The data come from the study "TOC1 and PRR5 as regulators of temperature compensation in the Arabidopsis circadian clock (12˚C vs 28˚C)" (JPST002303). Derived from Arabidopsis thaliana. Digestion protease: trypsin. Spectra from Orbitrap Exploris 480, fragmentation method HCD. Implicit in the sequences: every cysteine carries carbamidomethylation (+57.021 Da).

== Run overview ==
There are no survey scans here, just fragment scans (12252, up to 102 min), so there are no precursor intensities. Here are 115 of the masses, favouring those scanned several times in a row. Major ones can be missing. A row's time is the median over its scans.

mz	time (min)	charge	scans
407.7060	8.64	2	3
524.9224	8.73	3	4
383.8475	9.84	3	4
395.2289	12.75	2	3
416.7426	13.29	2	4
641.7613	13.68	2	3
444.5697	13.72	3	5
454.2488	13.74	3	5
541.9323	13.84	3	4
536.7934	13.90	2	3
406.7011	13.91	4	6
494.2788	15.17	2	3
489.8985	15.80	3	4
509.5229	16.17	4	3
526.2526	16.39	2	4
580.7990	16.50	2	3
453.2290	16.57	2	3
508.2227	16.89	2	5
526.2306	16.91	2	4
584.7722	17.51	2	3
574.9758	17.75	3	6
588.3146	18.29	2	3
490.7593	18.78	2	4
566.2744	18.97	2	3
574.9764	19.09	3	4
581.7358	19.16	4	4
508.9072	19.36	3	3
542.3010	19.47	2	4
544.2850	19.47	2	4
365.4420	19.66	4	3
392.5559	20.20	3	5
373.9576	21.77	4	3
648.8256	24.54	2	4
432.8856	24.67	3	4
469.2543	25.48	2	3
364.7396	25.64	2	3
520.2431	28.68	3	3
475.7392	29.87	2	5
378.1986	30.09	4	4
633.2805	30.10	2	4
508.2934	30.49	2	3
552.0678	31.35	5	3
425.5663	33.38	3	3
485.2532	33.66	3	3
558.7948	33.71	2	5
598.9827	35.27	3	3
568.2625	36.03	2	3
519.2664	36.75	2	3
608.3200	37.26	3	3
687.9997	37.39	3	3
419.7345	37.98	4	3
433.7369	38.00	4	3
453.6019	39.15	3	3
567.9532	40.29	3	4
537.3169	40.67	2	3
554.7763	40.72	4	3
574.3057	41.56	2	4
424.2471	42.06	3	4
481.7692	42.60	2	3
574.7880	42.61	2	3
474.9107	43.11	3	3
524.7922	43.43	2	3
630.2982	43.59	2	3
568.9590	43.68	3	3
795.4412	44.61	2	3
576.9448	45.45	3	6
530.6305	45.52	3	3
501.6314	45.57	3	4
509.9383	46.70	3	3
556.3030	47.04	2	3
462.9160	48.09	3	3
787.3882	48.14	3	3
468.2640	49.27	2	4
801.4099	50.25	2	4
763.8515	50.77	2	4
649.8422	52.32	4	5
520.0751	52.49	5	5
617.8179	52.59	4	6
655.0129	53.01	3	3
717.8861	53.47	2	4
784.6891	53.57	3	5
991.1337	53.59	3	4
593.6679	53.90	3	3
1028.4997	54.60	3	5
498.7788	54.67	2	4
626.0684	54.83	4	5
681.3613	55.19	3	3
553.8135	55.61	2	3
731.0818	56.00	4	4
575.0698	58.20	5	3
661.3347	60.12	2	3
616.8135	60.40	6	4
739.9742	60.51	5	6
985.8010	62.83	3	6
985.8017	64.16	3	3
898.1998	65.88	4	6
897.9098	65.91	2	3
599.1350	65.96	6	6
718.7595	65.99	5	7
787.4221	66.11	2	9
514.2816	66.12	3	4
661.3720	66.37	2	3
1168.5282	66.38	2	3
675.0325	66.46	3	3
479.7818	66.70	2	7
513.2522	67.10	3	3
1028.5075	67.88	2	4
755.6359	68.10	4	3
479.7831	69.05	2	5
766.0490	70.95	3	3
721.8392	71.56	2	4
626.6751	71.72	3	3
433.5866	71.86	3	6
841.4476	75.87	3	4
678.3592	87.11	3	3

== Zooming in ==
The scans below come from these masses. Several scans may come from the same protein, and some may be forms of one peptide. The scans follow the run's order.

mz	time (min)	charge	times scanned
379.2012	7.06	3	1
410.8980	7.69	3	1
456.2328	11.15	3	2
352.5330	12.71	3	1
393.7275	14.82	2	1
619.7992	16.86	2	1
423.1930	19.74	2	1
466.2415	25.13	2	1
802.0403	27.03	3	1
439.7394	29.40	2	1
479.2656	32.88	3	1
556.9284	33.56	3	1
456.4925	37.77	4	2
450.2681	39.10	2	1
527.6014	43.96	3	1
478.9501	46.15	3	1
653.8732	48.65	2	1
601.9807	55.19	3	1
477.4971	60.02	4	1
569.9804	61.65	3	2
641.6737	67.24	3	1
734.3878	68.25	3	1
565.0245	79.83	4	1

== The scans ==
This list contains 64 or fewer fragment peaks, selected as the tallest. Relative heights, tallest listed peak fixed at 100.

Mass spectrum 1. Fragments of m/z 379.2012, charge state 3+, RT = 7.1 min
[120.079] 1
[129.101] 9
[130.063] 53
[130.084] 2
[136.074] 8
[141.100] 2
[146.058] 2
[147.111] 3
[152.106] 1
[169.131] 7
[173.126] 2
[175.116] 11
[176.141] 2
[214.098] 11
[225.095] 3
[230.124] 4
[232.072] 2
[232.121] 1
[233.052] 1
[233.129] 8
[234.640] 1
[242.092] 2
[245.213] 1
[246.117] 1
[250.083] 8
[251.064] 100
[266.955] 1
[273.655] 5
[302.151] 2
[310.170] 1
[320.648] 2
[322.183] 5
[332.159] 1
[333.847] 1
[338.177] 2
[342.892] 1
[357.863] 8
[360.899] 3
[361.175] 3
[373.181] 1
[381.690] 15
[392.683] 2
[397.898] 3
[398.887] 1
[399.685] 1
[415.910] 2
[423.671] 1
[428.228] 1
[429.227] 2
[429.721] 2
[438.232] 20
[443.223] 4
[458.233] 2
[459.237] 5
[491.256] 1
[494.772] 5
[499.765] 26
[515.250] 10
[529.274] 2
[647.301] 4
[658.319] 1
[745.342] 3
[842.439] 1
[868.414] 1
Matched peaks:
175.12 y1
273.66 y4^2+
338.18 y5^2+
381.69 y6^2+
438.23 y7^2+
494.77 y8^2+
428.23 y3-NH3
529.27 y4-NH3
658.32 y5-NH3
745.34 y6-NH3
373.18 y6-NH3^2+
429.23 y7-H2O^2+
429.72 y7-NH3^2+
443.22 b4-H2O
233.13 a2
357.86 parent-CH4SO^3+
Matches:
1) M[Oxidation]IISETNRR (confidence 0.99)
Source protein: Small ribosomal subunit protein eS10y (RPS10B, Q9FFS8)

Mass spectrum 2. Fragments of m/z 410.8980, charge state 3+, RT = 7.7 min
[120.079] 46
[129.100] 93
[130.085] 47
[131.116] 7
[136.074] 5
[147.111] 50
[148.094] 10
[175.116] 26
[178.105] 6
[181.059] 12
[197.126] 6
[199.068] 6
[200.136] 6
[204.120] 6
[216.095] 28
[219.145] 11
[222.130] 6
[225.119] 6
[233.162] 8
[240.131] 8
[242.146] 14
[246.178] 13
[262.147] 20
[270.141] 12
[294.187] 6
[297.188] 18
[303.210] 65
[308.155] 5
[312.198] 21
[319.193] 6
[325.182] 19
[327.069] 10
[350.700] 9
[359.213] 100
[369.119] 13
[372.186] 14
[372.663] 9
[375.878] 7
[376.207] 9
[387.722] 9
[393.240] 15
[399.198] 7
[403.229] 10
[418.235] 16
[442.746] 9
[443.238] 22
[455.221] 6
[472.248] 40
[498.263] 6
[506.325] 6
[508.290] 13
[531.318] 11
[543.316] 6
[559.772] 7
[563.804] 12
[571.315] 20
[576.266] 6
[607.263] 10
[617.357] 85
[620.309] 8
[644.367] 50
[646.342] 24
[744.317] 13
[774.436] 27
Matched peaks:
175.12 y1
303.21 y2
418.24 y3
531.32 y4
646.34 y5
774.44 y6
387.72 y6^2+
508.29 y8^2+
216.10 b2
442.75 y7-H2O^2+
443.24 y7-NH3^2+
563.80 y9-NH3^2+
199.07 b2-NH3
Matches:
1) SQLQKDIDKR (confidence 0.99)
Source protein: Large ribosomal subunit protein bL9c (RPL9, P25864)

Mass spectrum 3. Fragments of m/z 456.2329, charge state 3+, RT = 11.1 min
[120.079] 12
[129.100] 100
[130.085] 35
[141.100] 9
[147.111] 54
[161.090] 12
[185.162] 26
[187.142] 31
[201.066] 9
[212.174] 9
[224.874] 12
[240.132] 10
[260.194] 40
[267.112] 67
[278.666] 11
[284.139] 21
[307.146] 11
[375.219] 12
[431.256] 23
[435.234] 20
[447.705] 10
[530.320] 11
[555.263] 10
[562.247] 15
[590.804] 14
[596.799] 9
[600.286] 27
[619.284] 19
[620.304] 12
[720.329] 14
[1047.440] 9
Matched peaks:
147.11 y1
260.19 y2
375.22 y3
619.28 y5
720.33 y6
555.26 y9^2+
129.10 y1-H2O
130.09 y1-NH3
240.13 b2-H2O
120.08 immonium F
Matches:
1) KEFNKTEDDLK (confidence 0.99)
Source protein: 26S proteasome regulatory subunit 10B homolog A (RPT4A, Q9SEI3) (or a close relative)

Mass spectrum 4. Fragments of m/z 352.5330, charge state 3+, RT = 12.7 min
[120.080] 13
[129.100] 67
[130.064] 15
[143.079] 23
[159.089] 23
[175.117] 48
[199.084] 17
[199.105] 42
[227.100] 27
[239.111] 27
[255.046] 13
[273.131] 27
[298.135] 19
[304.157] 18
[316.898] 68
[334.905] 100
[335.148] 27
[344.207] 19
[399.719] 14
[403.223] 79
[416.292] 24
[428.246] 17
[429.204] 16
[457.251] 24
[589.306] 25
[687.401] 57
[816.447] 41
Matched peaks:
175.12 y1
416.29 y3
687.40 y6
344.21 y6^2+
816.45 y7
457.25 y8^2+
143.08 b2
399.72 y7-H2O^2+
298.14 int. APE
Matches:
1) AAPEAAEKLR (confidence 0.99)
Source protein: Acetyl-coenzyme A carboxylase carboxyl transferase subunit alpha, chloroplastic (CAC3, Q9LD43)

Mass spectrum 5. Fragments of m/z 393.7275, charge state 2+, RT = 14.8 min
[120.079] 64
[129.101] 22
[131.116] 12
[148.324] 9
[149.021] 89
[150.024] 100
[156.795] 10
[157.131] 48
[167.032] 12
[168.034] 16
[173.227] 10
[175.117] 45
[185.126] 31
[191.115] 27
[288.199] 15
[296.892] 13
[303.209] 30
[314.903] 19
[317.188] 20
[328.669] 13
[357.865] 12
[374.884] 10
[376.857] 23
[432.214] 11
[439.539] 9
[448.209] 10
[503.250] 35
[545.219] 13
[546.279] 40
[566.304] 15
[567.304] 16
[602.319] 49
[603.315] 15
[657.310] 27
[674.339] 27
Matched peaks:
175.12 y1
317.19 y3
432.21 y4
503.25 y5
602.32 y6
185.13 b2
157.13 a2
Matches:
1) ALVADAAR (confidence 0.99)
Source protein: DExH-box ATP-dependent RNA helicase DExH14 (BRR2C, Q9FNQ1)

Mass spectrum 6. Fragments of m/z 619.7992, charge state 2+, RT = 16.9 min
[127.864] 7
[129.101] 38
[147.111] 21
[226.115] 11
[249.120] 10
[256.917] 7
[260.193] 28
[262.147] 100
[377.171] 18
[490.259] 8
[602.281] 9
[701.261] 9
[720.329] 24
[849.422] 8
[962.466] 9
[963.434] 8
Against scan 3, this peptide measures about 128.09 Da lighter. The peaks in common include scan 3's y1, y2 and y6.
Matched peaks:
147.11 y1
260.19 y2
720.33 y6
962.47 y8
129.10 y1-H2O
602.28 b5-H2O
249.12 a2
Matches:
1) EFNKTEDDLK (confidence 0.99)
Source protein: 26S proteasome regulatory subunit 10B homolog A (RPT4A, Q9SEI3) (or a close relative)

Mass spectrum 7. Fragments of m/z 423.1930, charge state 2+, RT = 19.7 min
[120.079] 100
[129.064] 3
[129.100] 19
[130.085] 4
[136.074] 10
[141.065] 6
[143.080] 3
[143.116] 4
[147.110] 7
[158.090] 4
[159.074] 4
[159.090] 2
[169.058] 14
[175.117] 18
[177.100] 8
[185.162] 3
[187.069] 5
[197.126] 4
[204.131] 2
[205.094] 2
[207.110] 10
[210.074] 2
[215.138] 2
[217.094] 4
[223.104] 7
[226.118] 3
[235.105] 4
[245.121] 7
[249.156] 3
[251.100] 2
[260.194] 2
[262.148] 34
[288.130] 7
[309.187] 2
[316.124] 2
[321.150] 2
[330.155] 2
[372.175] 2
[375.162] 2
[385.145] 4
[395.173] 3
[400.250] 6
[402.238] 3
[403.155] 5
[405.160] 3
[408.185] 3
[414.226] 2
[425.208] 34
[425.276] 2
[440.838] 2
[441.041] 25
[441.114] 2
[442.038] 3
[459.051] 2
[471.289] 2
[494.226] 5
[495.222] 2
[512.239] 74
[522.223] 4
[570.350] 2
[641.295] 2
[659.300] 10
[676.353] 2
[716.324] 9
Matched peaks:
175.12 y1
262.15 y2
425.21 y3
512.24 y4
659.30 y5
330.16 y5^2+
716.32 y6
187.07 b2
158.09 y1-NH3
245.12 y2-NH3
408.19 y3-NH3
494.23 y4-H2O
641.30 y5-H2O
321.15 y5-H2O^2+
169.06 b2-H2O
316.12 b3-H2O
403.16 b4-H2O
159.07 a2
177.10 int. GF-CO
205.09 int. GF
207.11 int. FS-CO
217.09 int. FS-H2O
223.10 int. SY-CO
235.11 int. FS
251.10 int. SY
120.08 immonium F
136.07 immonium Y
Matches:
1) EGFSYSR (confidence 0.99)
Source protein: Protein THYLAKOID FORMATION 1, chloroplastic (THF1, Q9SKT0)

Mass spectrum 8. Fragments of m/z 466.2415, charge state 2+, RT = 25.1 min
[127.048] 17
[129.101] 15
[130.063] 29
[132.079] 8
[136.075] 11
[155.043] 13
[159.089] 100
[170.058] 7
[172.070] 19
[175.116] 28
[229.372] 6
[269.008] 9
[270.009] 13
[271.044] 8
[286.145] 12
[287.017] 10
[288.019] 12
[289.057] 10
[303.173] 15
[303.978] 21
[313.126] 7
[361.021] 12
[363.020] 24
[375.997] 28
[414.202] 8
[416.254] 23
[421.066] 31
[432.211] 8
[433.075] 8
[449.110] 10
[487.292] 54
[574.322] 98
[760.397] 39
Matched peaks:
175.12 y1
303.17 y2
416.25 y3
487.29 y4
574.32 y5
760.40 y6
172.07 b2
286.15 y2-NH3
155.04 b2-NH3
159.09 immonium W
Matches:
1) GNWSAIQR (confidence 0.99)
Source protein: Microtubule-associated protein TORTIFOLIA1 (TOR1, Q9T041)

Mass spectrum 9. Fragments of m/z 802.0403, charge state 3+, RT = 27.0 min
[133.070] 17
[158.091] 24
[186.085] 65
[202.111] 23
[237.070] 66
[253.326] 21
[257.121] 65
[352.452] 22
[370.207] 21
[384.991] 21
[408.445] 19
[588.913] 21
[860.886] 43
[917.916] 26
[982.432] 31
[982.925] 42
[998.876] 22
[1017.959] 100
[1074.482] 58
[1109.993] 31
Matched peaks:
917.92 y17^2+
982.43 y18^2+
1017.96 y19^2+
1074.48 y20^2+
1109.99 y21^2+
186.09 b2
257.12 b3
370.21 b4
158.09 a2
Matches:
1) NAALAEDVASSGRNEQSQGSEQR (confidence 0.60)
Source protein: Golgin candidate 6 (GC6, B0F9L4), if the peptide is right

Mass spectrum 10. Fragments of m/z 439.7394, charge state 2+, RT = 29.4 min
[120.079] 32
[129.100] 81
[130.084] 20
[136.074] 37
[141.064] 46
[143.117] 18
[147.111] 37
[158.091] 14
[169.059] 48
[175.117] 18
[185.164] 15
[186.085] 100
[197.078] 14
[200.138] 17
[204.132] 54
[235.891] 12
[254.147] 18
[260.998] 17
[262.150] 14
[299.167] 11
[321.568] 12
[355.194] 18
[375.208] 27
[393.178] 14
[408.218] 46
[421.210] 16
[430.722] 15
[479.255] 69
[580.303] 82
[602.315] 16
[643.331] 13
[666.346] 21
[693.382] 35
Matched peaks:
147.11 y1
204.13 y2
408.22 y4
479.26 y5
580.30 y6
693.38 y7
186.09 b2
299.17 b3
129.10 y1-H2O
130.08 y1-NH3
169.06 b2-NH3
158.09 a2
120.08 immonium F
Matches:
1) ANLTAGFGK (confidence 0.99)
Source protein: Microtubule-associated protein TORTIFOLIA1 (TOR1, Q9T041)

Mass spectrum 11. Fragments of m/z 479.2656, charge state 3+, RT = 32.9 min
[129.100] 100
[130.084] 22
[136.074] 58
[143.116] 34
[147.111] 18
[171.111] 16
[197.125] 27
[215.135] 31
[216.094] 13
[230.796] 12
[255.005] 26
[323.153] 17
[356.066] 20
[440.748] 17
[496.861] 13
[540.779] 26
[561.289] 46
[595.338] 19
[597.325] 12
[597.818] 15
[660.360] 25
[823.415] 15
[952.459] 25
Matched peaks:
147.11 y1
561.29 y4
660.36 y5
823.42 y6
952.46 y7
540.78 y8^2+
597.33 y9^2+
129.10 y1-H2O
130.08 y1-NH3
595.34 b5-H2O
215.14 a2
136.07 immonium Y
Matches:
1) ELLKEYVEREK (confidence 0.99)
Source protein: Protein THYLAKOID FORMATION 1, chloroplastic (THF1, Q9SKT0)

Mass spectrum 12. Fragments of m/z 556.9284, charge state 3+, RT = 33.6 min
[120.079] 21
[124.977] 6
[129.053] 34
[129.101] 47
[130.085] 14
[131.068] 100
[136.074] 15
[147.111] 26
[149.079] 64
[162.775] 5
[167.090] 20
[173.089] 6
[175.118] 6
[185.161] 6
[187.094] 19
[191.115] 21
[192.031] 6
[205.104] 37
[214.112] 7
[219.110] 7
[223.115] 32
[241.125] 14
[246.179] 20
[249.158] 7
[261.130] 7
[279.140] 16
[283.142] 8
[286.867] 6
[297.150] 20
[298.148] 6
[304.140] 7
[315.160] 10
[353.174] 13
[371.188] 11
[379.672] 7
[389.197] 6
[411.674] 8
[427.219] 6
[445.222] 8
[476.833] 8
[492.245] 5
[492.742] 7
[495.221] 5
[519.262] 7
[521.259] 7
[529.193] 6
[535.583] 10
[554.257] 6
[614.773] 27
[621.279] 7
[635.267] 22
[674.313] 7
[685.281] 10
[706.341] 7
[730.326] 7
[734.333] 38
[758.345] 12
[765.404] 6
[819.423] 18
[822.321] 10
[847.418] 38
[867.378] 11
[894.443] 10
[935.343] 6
Matched peaks:
147.11 y1
685.28 y5
822.32 y6
411.67 y6^2+
635.27 b5
734.33 b6
847.42 b7
492.74 b8^2+
614.77 b10^2+
129.10 y1-H2O
130.09 y1-NH3
621.28 y5-CH4SO
379.67 y6-CH4SO^2+
173.09 a2
706.34 a6
819.42 a7
529.19 int. HEDF
120.08 immonium F
136.07 immonium Y
Matches:
1) AERDYVIHEDFM[Oxidation]K (confidence 0.99)
Source protein: 26S proteasome regulatory subunit 10B homolog A (RPT4A, Q9SEI3) (or a close relative)

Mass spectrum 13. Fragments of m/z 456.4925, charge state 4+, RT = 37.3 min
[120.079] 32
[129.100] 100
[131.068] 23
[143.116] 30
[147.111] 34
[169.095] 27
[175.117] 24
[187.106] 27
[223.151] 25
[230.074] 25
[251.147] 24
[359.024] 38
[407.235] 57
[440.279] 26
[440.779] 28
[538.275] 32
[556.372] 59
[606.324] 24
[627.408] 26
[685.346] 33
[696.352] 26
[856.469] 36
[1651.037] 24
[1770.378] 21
Matched peaks:
147.11 y1
556.37 y5
627.41 y6
856.47 y8
251.15 b2
407.24 b4
538.28 b5
129.10 y1-H2O
223.15 a2
230.07 int. GDG
Matches:
1) HIVGMTGDGVNDAPALKK (confidence 0.90)
Source protein: ATPase 2, plasma membrane-type (AHA2, P19456) (or a close relative)

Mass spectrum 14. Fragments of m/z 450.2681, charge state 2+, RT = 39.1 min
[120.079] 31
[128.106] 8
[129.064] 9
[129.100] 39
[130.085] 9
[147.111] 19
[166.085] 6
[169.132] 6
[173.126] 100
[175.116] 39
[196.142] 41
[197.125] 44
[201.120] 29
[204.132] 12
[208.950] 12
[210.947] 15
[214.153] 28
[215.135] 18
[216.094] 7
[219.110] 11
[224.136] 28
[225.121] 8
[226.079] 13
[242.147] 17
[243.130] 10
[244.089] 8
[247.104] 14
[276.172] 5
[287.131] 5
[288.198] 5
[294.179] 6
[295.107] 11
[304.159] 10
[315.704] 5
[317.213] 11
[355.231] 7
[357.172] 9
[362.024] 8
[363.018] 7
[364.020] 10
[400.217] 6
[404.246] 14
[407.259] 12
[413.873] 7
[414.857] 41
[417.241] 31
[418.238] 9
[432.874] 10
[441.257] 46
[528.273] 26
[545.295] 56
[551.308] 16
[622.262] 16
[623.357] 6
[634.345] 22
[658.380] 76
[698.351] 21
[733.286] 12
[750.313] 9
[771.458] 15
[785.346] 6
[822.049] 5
Matched peaks:
175.12 y1
304.16 y2
417.24 y3
545.30 y4
658.38 y5
771.46 y6
242.15 b2
355.23 b3
287.13 y2-NH3
400.22 y3-NH3
528.27 y4-NH3
224.14 b2-H2O
225.12 b2-NH3
214.15 a2
441.26 parent-H2O^2+
Matches:
1) QLLQLER (confidence 0.99)
Source protein: Microtubule-associated protein TORTIFOLIA1 (TOR1, Q9T041)

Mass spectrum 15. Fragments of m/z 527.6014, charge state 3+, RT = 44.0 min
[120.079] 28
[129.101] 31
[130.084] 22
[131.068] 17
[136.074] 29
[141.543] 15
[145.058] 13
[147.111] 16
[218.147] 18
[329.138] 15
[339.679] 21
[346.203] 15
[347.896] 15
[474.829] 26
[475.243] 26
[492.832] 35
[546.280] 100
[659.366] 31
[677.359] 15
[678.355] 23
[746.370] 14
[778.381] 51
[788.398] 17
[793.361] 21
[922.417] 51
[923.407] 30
Matched peaks:
147.11 y1
218.15 y2
346.20 y3
475.24 y4
546.28 y5
659.37 y6
788.40 y7
145.06 b2
793.36 b7
922.42 b8
129.10 y1-H2O
130.08 y1-NH3
136.07 immonium Y
Matches:
1) GSYRELSEIAEQAK (confidence 0.99)
Source protein: ATPase 2, plasma membrane-type (AHA2, P19456) (or a close relative)

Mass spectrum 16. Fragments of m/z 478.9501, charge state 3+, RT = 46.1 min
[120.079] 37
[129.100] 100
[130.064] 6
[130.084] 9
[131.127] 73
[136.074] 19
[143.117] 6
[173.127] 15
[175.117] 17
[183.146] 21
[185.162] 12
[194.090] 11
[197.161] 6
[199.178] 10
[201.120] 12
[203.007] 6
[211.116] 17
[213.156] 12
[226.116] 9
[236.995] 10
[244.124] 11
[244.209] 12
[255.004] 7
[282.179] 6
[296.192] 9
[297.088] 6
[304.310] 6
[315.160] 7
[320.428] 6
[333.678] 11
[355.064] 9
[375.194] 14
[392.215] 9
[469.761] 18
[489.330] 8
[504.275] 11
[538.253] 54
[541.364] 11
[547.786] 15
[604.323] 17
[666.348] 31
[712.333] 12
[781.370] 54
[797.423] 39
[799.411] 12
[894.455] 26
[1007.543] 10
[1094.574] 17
Matched peaks:
175.12 y1
375.19 y3
538.25 y4
666.35 y5
333.68 y5^2+
781.37 y6
894.46 y7
1007.54 y8
504.28 y8^2+
1094.57 y9
547.79 y9^2+
604.32 y10^2+
541.36 b5
136.07 immonium Y
Matches:
1) KVLSIIDKYAER (confidence 0.99)
Source protein: ATPase 2, plasma membrane-type (AHA2, P19456)

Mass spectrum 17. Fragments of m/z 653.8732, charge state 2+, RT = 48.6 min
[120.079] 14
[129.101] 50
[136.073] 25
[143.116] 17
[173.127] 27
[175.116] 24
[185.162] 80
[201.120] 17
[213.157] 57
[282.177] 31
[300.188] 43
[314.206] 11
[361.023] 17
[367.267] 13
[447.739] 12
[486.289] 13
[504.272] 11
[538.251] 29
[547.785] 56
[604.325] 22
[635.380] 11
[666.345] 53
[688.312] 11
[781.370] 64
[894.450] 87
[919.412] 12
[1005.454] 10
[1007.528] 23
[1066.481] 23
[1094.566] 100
Relative to scan 16, the neutral mass is about 128.10 Da lighter. Shared peaks include scan 16's y5, y6, y7, y8, y8^2+, y9, y9^2+ and y10^2+.
Matched peaks:
175.12 y1
538.25 y4
666.35 y5
781.37 y6
894.45 y7
1007.53 y8
504.27 y8^2+
1094.57 y9
547.79 y9^2+
604.33 y10^2+
213.16 b2
300.19 b3
282.18 b3-H2O
185.16 a2
173.13 int. LS-CO
201.12 int. LS
136.07 immonium Y
Matches:
1) VLSIIDKYAER (confidence 0.99)
Source protein: ATPase 2, plasma membrane-type (AHA2, P19456)

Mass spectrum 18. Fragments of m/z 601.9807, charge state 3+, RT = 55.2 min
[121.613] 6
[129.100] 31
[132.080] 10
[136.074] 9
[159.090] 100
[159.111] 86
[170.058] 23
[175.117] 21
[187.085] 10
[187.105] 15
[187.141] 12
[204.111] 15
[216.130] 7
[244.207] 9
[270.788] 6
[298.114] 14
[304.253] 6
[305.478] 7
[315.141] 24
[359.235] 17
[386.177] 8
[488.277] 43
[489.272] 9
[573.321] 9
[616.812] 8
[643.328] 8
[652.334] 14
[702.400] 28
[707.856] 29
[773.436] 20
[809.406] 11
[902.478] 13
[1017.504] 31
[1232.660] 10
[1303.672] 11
Matched peaks:
175.12 y1
359.24 y3
488.28 y4
702.40 y6
773.44 y7
902.48 y8
1017.50 y9
616.81 y11^2+
1303.67 y12
652.33 y12^2+
809.41 y14^2+
187.11 b2
643.33 y12-H2O^2+
707.86 y13-NH3^2+
159.11 a2
216.13 int. SK
315.14 int. WQ
386.18 int. WQA
159.09 immonium W
Matches:
1) SVWQASKDEATLEAIR (confidence 0.99)
Source protein: Microtubule-associated protein TORTIFOLIA1 (TOR1, Q9T041) (or a close relative)

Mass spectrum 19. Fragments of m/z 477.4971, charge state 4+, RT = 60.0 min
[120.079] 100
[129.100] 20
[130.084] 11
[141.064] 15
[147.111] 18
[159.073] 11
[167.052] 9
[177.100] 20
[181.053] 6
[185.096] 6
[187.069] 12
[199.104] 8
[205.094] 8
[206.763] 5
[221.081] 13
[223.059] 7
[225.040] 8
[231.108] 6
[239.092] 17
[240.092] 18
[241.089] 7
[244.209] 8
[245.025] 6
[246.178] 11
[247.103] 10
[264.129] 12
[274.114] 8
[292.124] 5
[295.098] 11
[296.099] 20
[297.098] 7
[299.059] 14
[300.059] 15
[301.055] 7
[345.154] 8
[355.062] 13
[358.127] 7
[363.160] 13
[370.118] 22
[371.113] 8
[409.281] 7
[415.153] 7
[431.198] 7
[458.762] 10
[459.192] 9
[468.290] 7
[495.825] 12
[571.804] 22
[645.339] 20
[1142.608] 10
Matched peaks:
147.11 y1
246.18 y2
458.76 y7^2+
1142.61 y9
571.80 y9^2+
645.34 y10^2+
187.07 b2
129.10 y1-H2O
130.08 y1-NH3
159.07 a2
120.08 immonium F
Matches:
1) ADGFAGVFPEHKYEIVK (confidence 0.90)
Source protein: ATPase 2, plasma membrane-type (AHA2, P19456) (or a close relative)

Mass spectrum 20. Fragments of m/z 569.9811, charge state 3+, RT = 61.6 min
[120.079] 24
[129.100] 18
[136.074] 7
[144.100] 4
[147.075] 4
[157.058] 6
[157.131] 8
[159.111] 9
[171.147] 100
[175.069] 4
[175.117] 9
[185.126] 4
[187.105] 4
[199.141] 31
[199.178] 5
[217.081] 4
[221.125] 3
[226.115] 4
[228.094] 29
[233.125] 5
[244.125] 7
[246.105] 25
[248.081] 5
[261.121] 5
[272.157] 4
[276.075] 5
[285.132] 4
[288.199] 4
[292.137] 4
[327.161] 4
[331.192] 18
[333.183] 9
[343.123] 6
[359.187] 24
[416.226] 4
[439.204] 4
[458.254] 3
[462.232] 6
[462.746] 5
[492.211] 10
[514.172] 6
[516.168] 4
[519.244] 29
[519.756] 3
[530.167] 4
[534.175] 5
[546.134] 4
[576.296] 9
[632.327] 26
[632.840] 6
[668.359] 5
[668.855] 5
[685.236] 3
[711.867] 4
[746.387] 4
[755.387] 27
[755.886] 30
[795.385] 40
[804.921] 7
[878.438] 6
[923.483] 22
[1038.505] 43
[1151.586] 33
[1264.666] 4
Matched peaks:
175.12 y1
333.18 y3
519.24 y5
632.33 y6
795.39 y7
923.48 y8
1038.51 y9
519.76 y9^2+
1151.59 y10
576.30 y10^2+
1264.67 y11
632.84 y11^2+
668.36 y12^2+
711.87 y13^2+
755.39 y14^2+
804.92 y15^2+
199.14 b2
746.39 y14-H2O^2+
171.15 a2
147.08 int. SS-CO
157.06 int. SS-H2O
157.13 int. AI-CO
159.11 int. VS-CO
175.07 int. SS
185.13 int. AI
187.11 int. VS
217.08 int. ES
228.09 int. SSA-H2O
244.13 int. DK
246.11 int. SSA
272.16 int. SAI
359.19 int. SSAI
136.07 immonium Y
668.86 y12^2+ isotope
755.89 y14^2+ isotope
Matches:
1) VVSSAIIDKYIGESAR (confidence 0.99)
Source protein: 26S proteasome regulatory subunit 10B homolog A (RPT4A, Q9SEI3) (or a close relative)

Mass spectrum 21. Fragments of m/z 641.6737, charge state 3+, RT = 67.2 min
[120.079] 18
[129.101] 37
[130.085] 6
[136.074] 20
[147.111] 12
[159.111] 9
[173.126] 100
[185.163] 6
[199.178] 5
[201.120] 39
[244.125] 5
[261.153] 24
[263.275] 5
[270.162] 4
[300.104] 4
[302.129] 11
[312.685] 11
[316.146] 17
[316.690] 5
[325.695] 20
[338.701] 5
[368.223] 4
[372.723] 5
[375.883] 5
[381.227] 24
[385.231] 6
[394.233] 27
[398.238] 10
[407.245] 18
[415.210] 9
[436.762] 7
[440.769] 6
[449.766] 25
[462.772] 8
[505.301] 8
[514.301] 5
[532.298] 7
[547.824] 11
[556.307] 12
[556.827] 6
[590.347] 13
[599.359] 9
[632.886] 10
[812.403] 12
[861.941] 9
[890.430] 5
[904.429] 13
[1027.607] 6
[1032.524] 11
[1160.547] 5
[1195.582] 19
Matched peaks:
147.11 y1
261.15 y2
532.30 y5
904.43 y8
1032.52 y9
1195.58 y10
812.40 y14^2+
861.94 y15^2+
201.12 b2
129.10 y1-H2O
130.09 y1-NH3
244.13 y2-NH3
173.13 a2
302.13 int. VSD
316.15 int. SDL
136.07 immonium Y
Matches:
1) SLVSDLIYKENEATVNK (confidence 0.90)
Source protein: Phytochrome B (PHYB, P14713)

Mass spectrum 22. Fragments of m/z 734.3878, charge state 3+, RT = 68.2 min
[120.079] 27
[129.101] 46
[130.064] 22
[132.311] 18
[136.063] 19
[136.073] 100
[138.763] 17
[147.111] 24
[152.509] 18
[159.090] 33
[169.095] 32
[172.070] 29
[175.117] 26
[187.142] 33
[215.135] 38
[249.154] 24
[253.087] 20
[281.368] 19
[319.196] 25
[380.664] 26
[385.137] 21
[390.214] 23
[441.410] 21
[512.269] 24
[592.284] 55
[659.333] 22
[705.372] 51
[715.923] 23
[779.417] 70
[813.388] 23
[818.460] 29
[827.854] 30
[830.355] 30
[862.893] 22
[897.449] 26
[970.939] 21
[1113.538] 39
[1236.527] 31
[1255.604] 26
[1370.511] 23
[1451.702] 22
Matched peaks:
147.11 y1
319.20 y3
592.28 y6
705.37 y7
818.46 y8
1113.54 b11
1255.60 b13
129.10 y1-H2O
897.45 b18-H2O^2+
Matches:
1) AAVIRAEGESEAAQLISDATAK (confidence 0.90)
Source protein: Prohibitin-3, mitochondrial (PHB3, O04331) (or a close relative)

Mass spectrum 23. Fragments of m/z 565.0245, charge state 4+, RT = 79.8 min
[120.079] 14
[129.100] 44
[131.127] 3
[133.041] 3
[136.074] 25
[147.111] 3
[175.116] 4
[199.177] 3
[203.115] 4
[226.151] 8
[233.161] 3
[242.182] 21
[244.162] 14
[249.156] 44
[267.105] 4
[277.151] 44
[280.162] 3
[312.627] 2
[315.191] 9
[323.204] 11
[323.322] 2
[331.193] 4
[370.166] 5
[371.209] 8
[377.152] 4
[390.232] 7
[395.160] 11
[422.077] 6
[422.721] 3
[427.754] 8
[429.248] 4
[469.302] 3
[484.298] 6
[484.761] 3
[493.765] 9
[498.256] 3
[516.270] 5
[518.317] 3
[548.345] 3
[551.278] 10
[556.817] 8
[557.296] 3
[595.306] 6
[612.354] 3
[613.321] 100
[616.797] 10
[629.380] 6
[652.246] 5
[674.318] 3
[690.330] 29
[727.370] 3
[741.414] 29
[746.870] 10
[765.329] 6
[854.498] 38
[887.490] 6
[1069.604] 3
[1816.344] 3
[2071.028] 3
Matched peaks:
175.12 y1
629.38 y6
315.19 y6^2+
429.25 y8^2+
493.77 y9^2+
551.28 y10^2+
616.80 y11^2+
690.33 y12^2+
746.87 y13^2+
498.26 y13^3+
267.11 b2
395.16 b3
652.25 b5
765.33 b6
371.21 y3-NH3
612.35 y6-NH3
727.37 y7-NH3
484.76 y9-H2O^2+
377.15 b3-H2O
120.08 immonium F
133.04 immonium C(cam)
Matches:
1) EHQPCIIFMDEIDAIGGRR (confidence 0.99)
Source protein: 26S proteasome regulatory subunit 10B homolog A (RPT4A, Q9SEI3) (or a close relative)

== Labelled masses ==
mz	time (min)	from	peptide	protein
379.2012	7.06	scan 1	M[Oxidation]IISETNRR	RPS10B
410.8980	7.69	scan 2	SQLQKDIDKR	RPL9
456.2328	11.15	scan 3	KEFNKTEDDLK	RPT4A (or a close relative)
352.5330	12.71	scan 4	AAPEAAEKLR	CAC3
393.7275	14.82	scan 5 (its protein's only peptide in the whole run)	ALVADAAR	BRR2C (rests on one peptide)
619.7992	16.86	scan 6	EFNKTEDDLK	RPT4A (or a close relative)
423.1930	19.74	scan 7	EGFSYSR	THF1
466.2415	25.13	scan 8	GNWSAIQR	TOR1
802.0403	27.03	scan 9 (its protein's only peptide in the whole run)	NAALAEDVASSGRNEQSQGSEQR (uncertain)	GC6, if the peptide is right (rests on one peptide)
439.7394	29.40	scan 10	ANLTAGFGK	TOR1
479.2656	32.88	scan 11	ELLKEYVEREK	THF1
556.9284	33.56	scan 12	AERDYVIHEDFM[Oxidation]K	RPT4A (or a close relative)
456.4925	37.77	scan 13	HIVGMTGDGVNDAPALKK	AHA2 (or a close relative)
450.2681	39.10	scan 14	QLLQLER	TOR1
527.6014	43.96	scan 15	GSYRELSEIAEQAK	AHA2 (or a close relative)
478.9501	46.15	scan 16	KVLSIIDKYAER	AHA2
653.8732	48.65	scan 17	VLSIIDKYAER	AHA2
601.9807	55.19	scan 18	SVWQASKDEATLEAIR	TOR1 (or a close relative)
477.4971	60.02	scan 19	ADGFAGVFPEHKYEIVK	AHA2 (or a close relative)
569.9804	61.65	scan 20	VVSSAIIDKYIGESAR	RPT4A (or a close relative)
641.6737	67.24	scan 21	SLVSDLIYKENEATVNK	PHYB
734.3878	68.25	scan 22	AAVIRAEGESEAAQLISDATAK	PHB3 (or a close relative)
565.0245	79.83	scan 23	EHQPCIIFMDEIDAIGGRR	RPT4A (or a close relative)

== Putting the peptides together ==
- Scans 3, 6, 12, 20 and 23: 5 peptides of 26S proteasome regulatory subunit 10B homolog A (RPT4A, Q9SEI3). These scans cover residues 44-54, 204-219, 230-248 and 363-375 of its 399 residues. Each could also come from a close relative.
- Scans 7 and 11: 2 peptides of Protein THYLAKOID FORMATION 1, chloroplastic (THF1, Q9SKT0). These scans cover residues 195-201 and 255-265 of its 300 residues.
- Scans 8, 10, 14 and 18: 4 peptides of Microtubule-associated protein TORTIFOLIA1 (TOR1, Q9T041). These scans cover residues 505-519, 568-576 and 671-686 of its 864 residues. 1 of the peptides could also come from a close relative.
- Scans 13, 15, 16, 17 and 19: 5 peptides of ATPase 2, plasma membrane-type (AHA2, P19456). These scans cover residues 442-453, 558-574, 581-598 and 898-911 of its 948 residues. 3 of the peptides could also come from a close relative.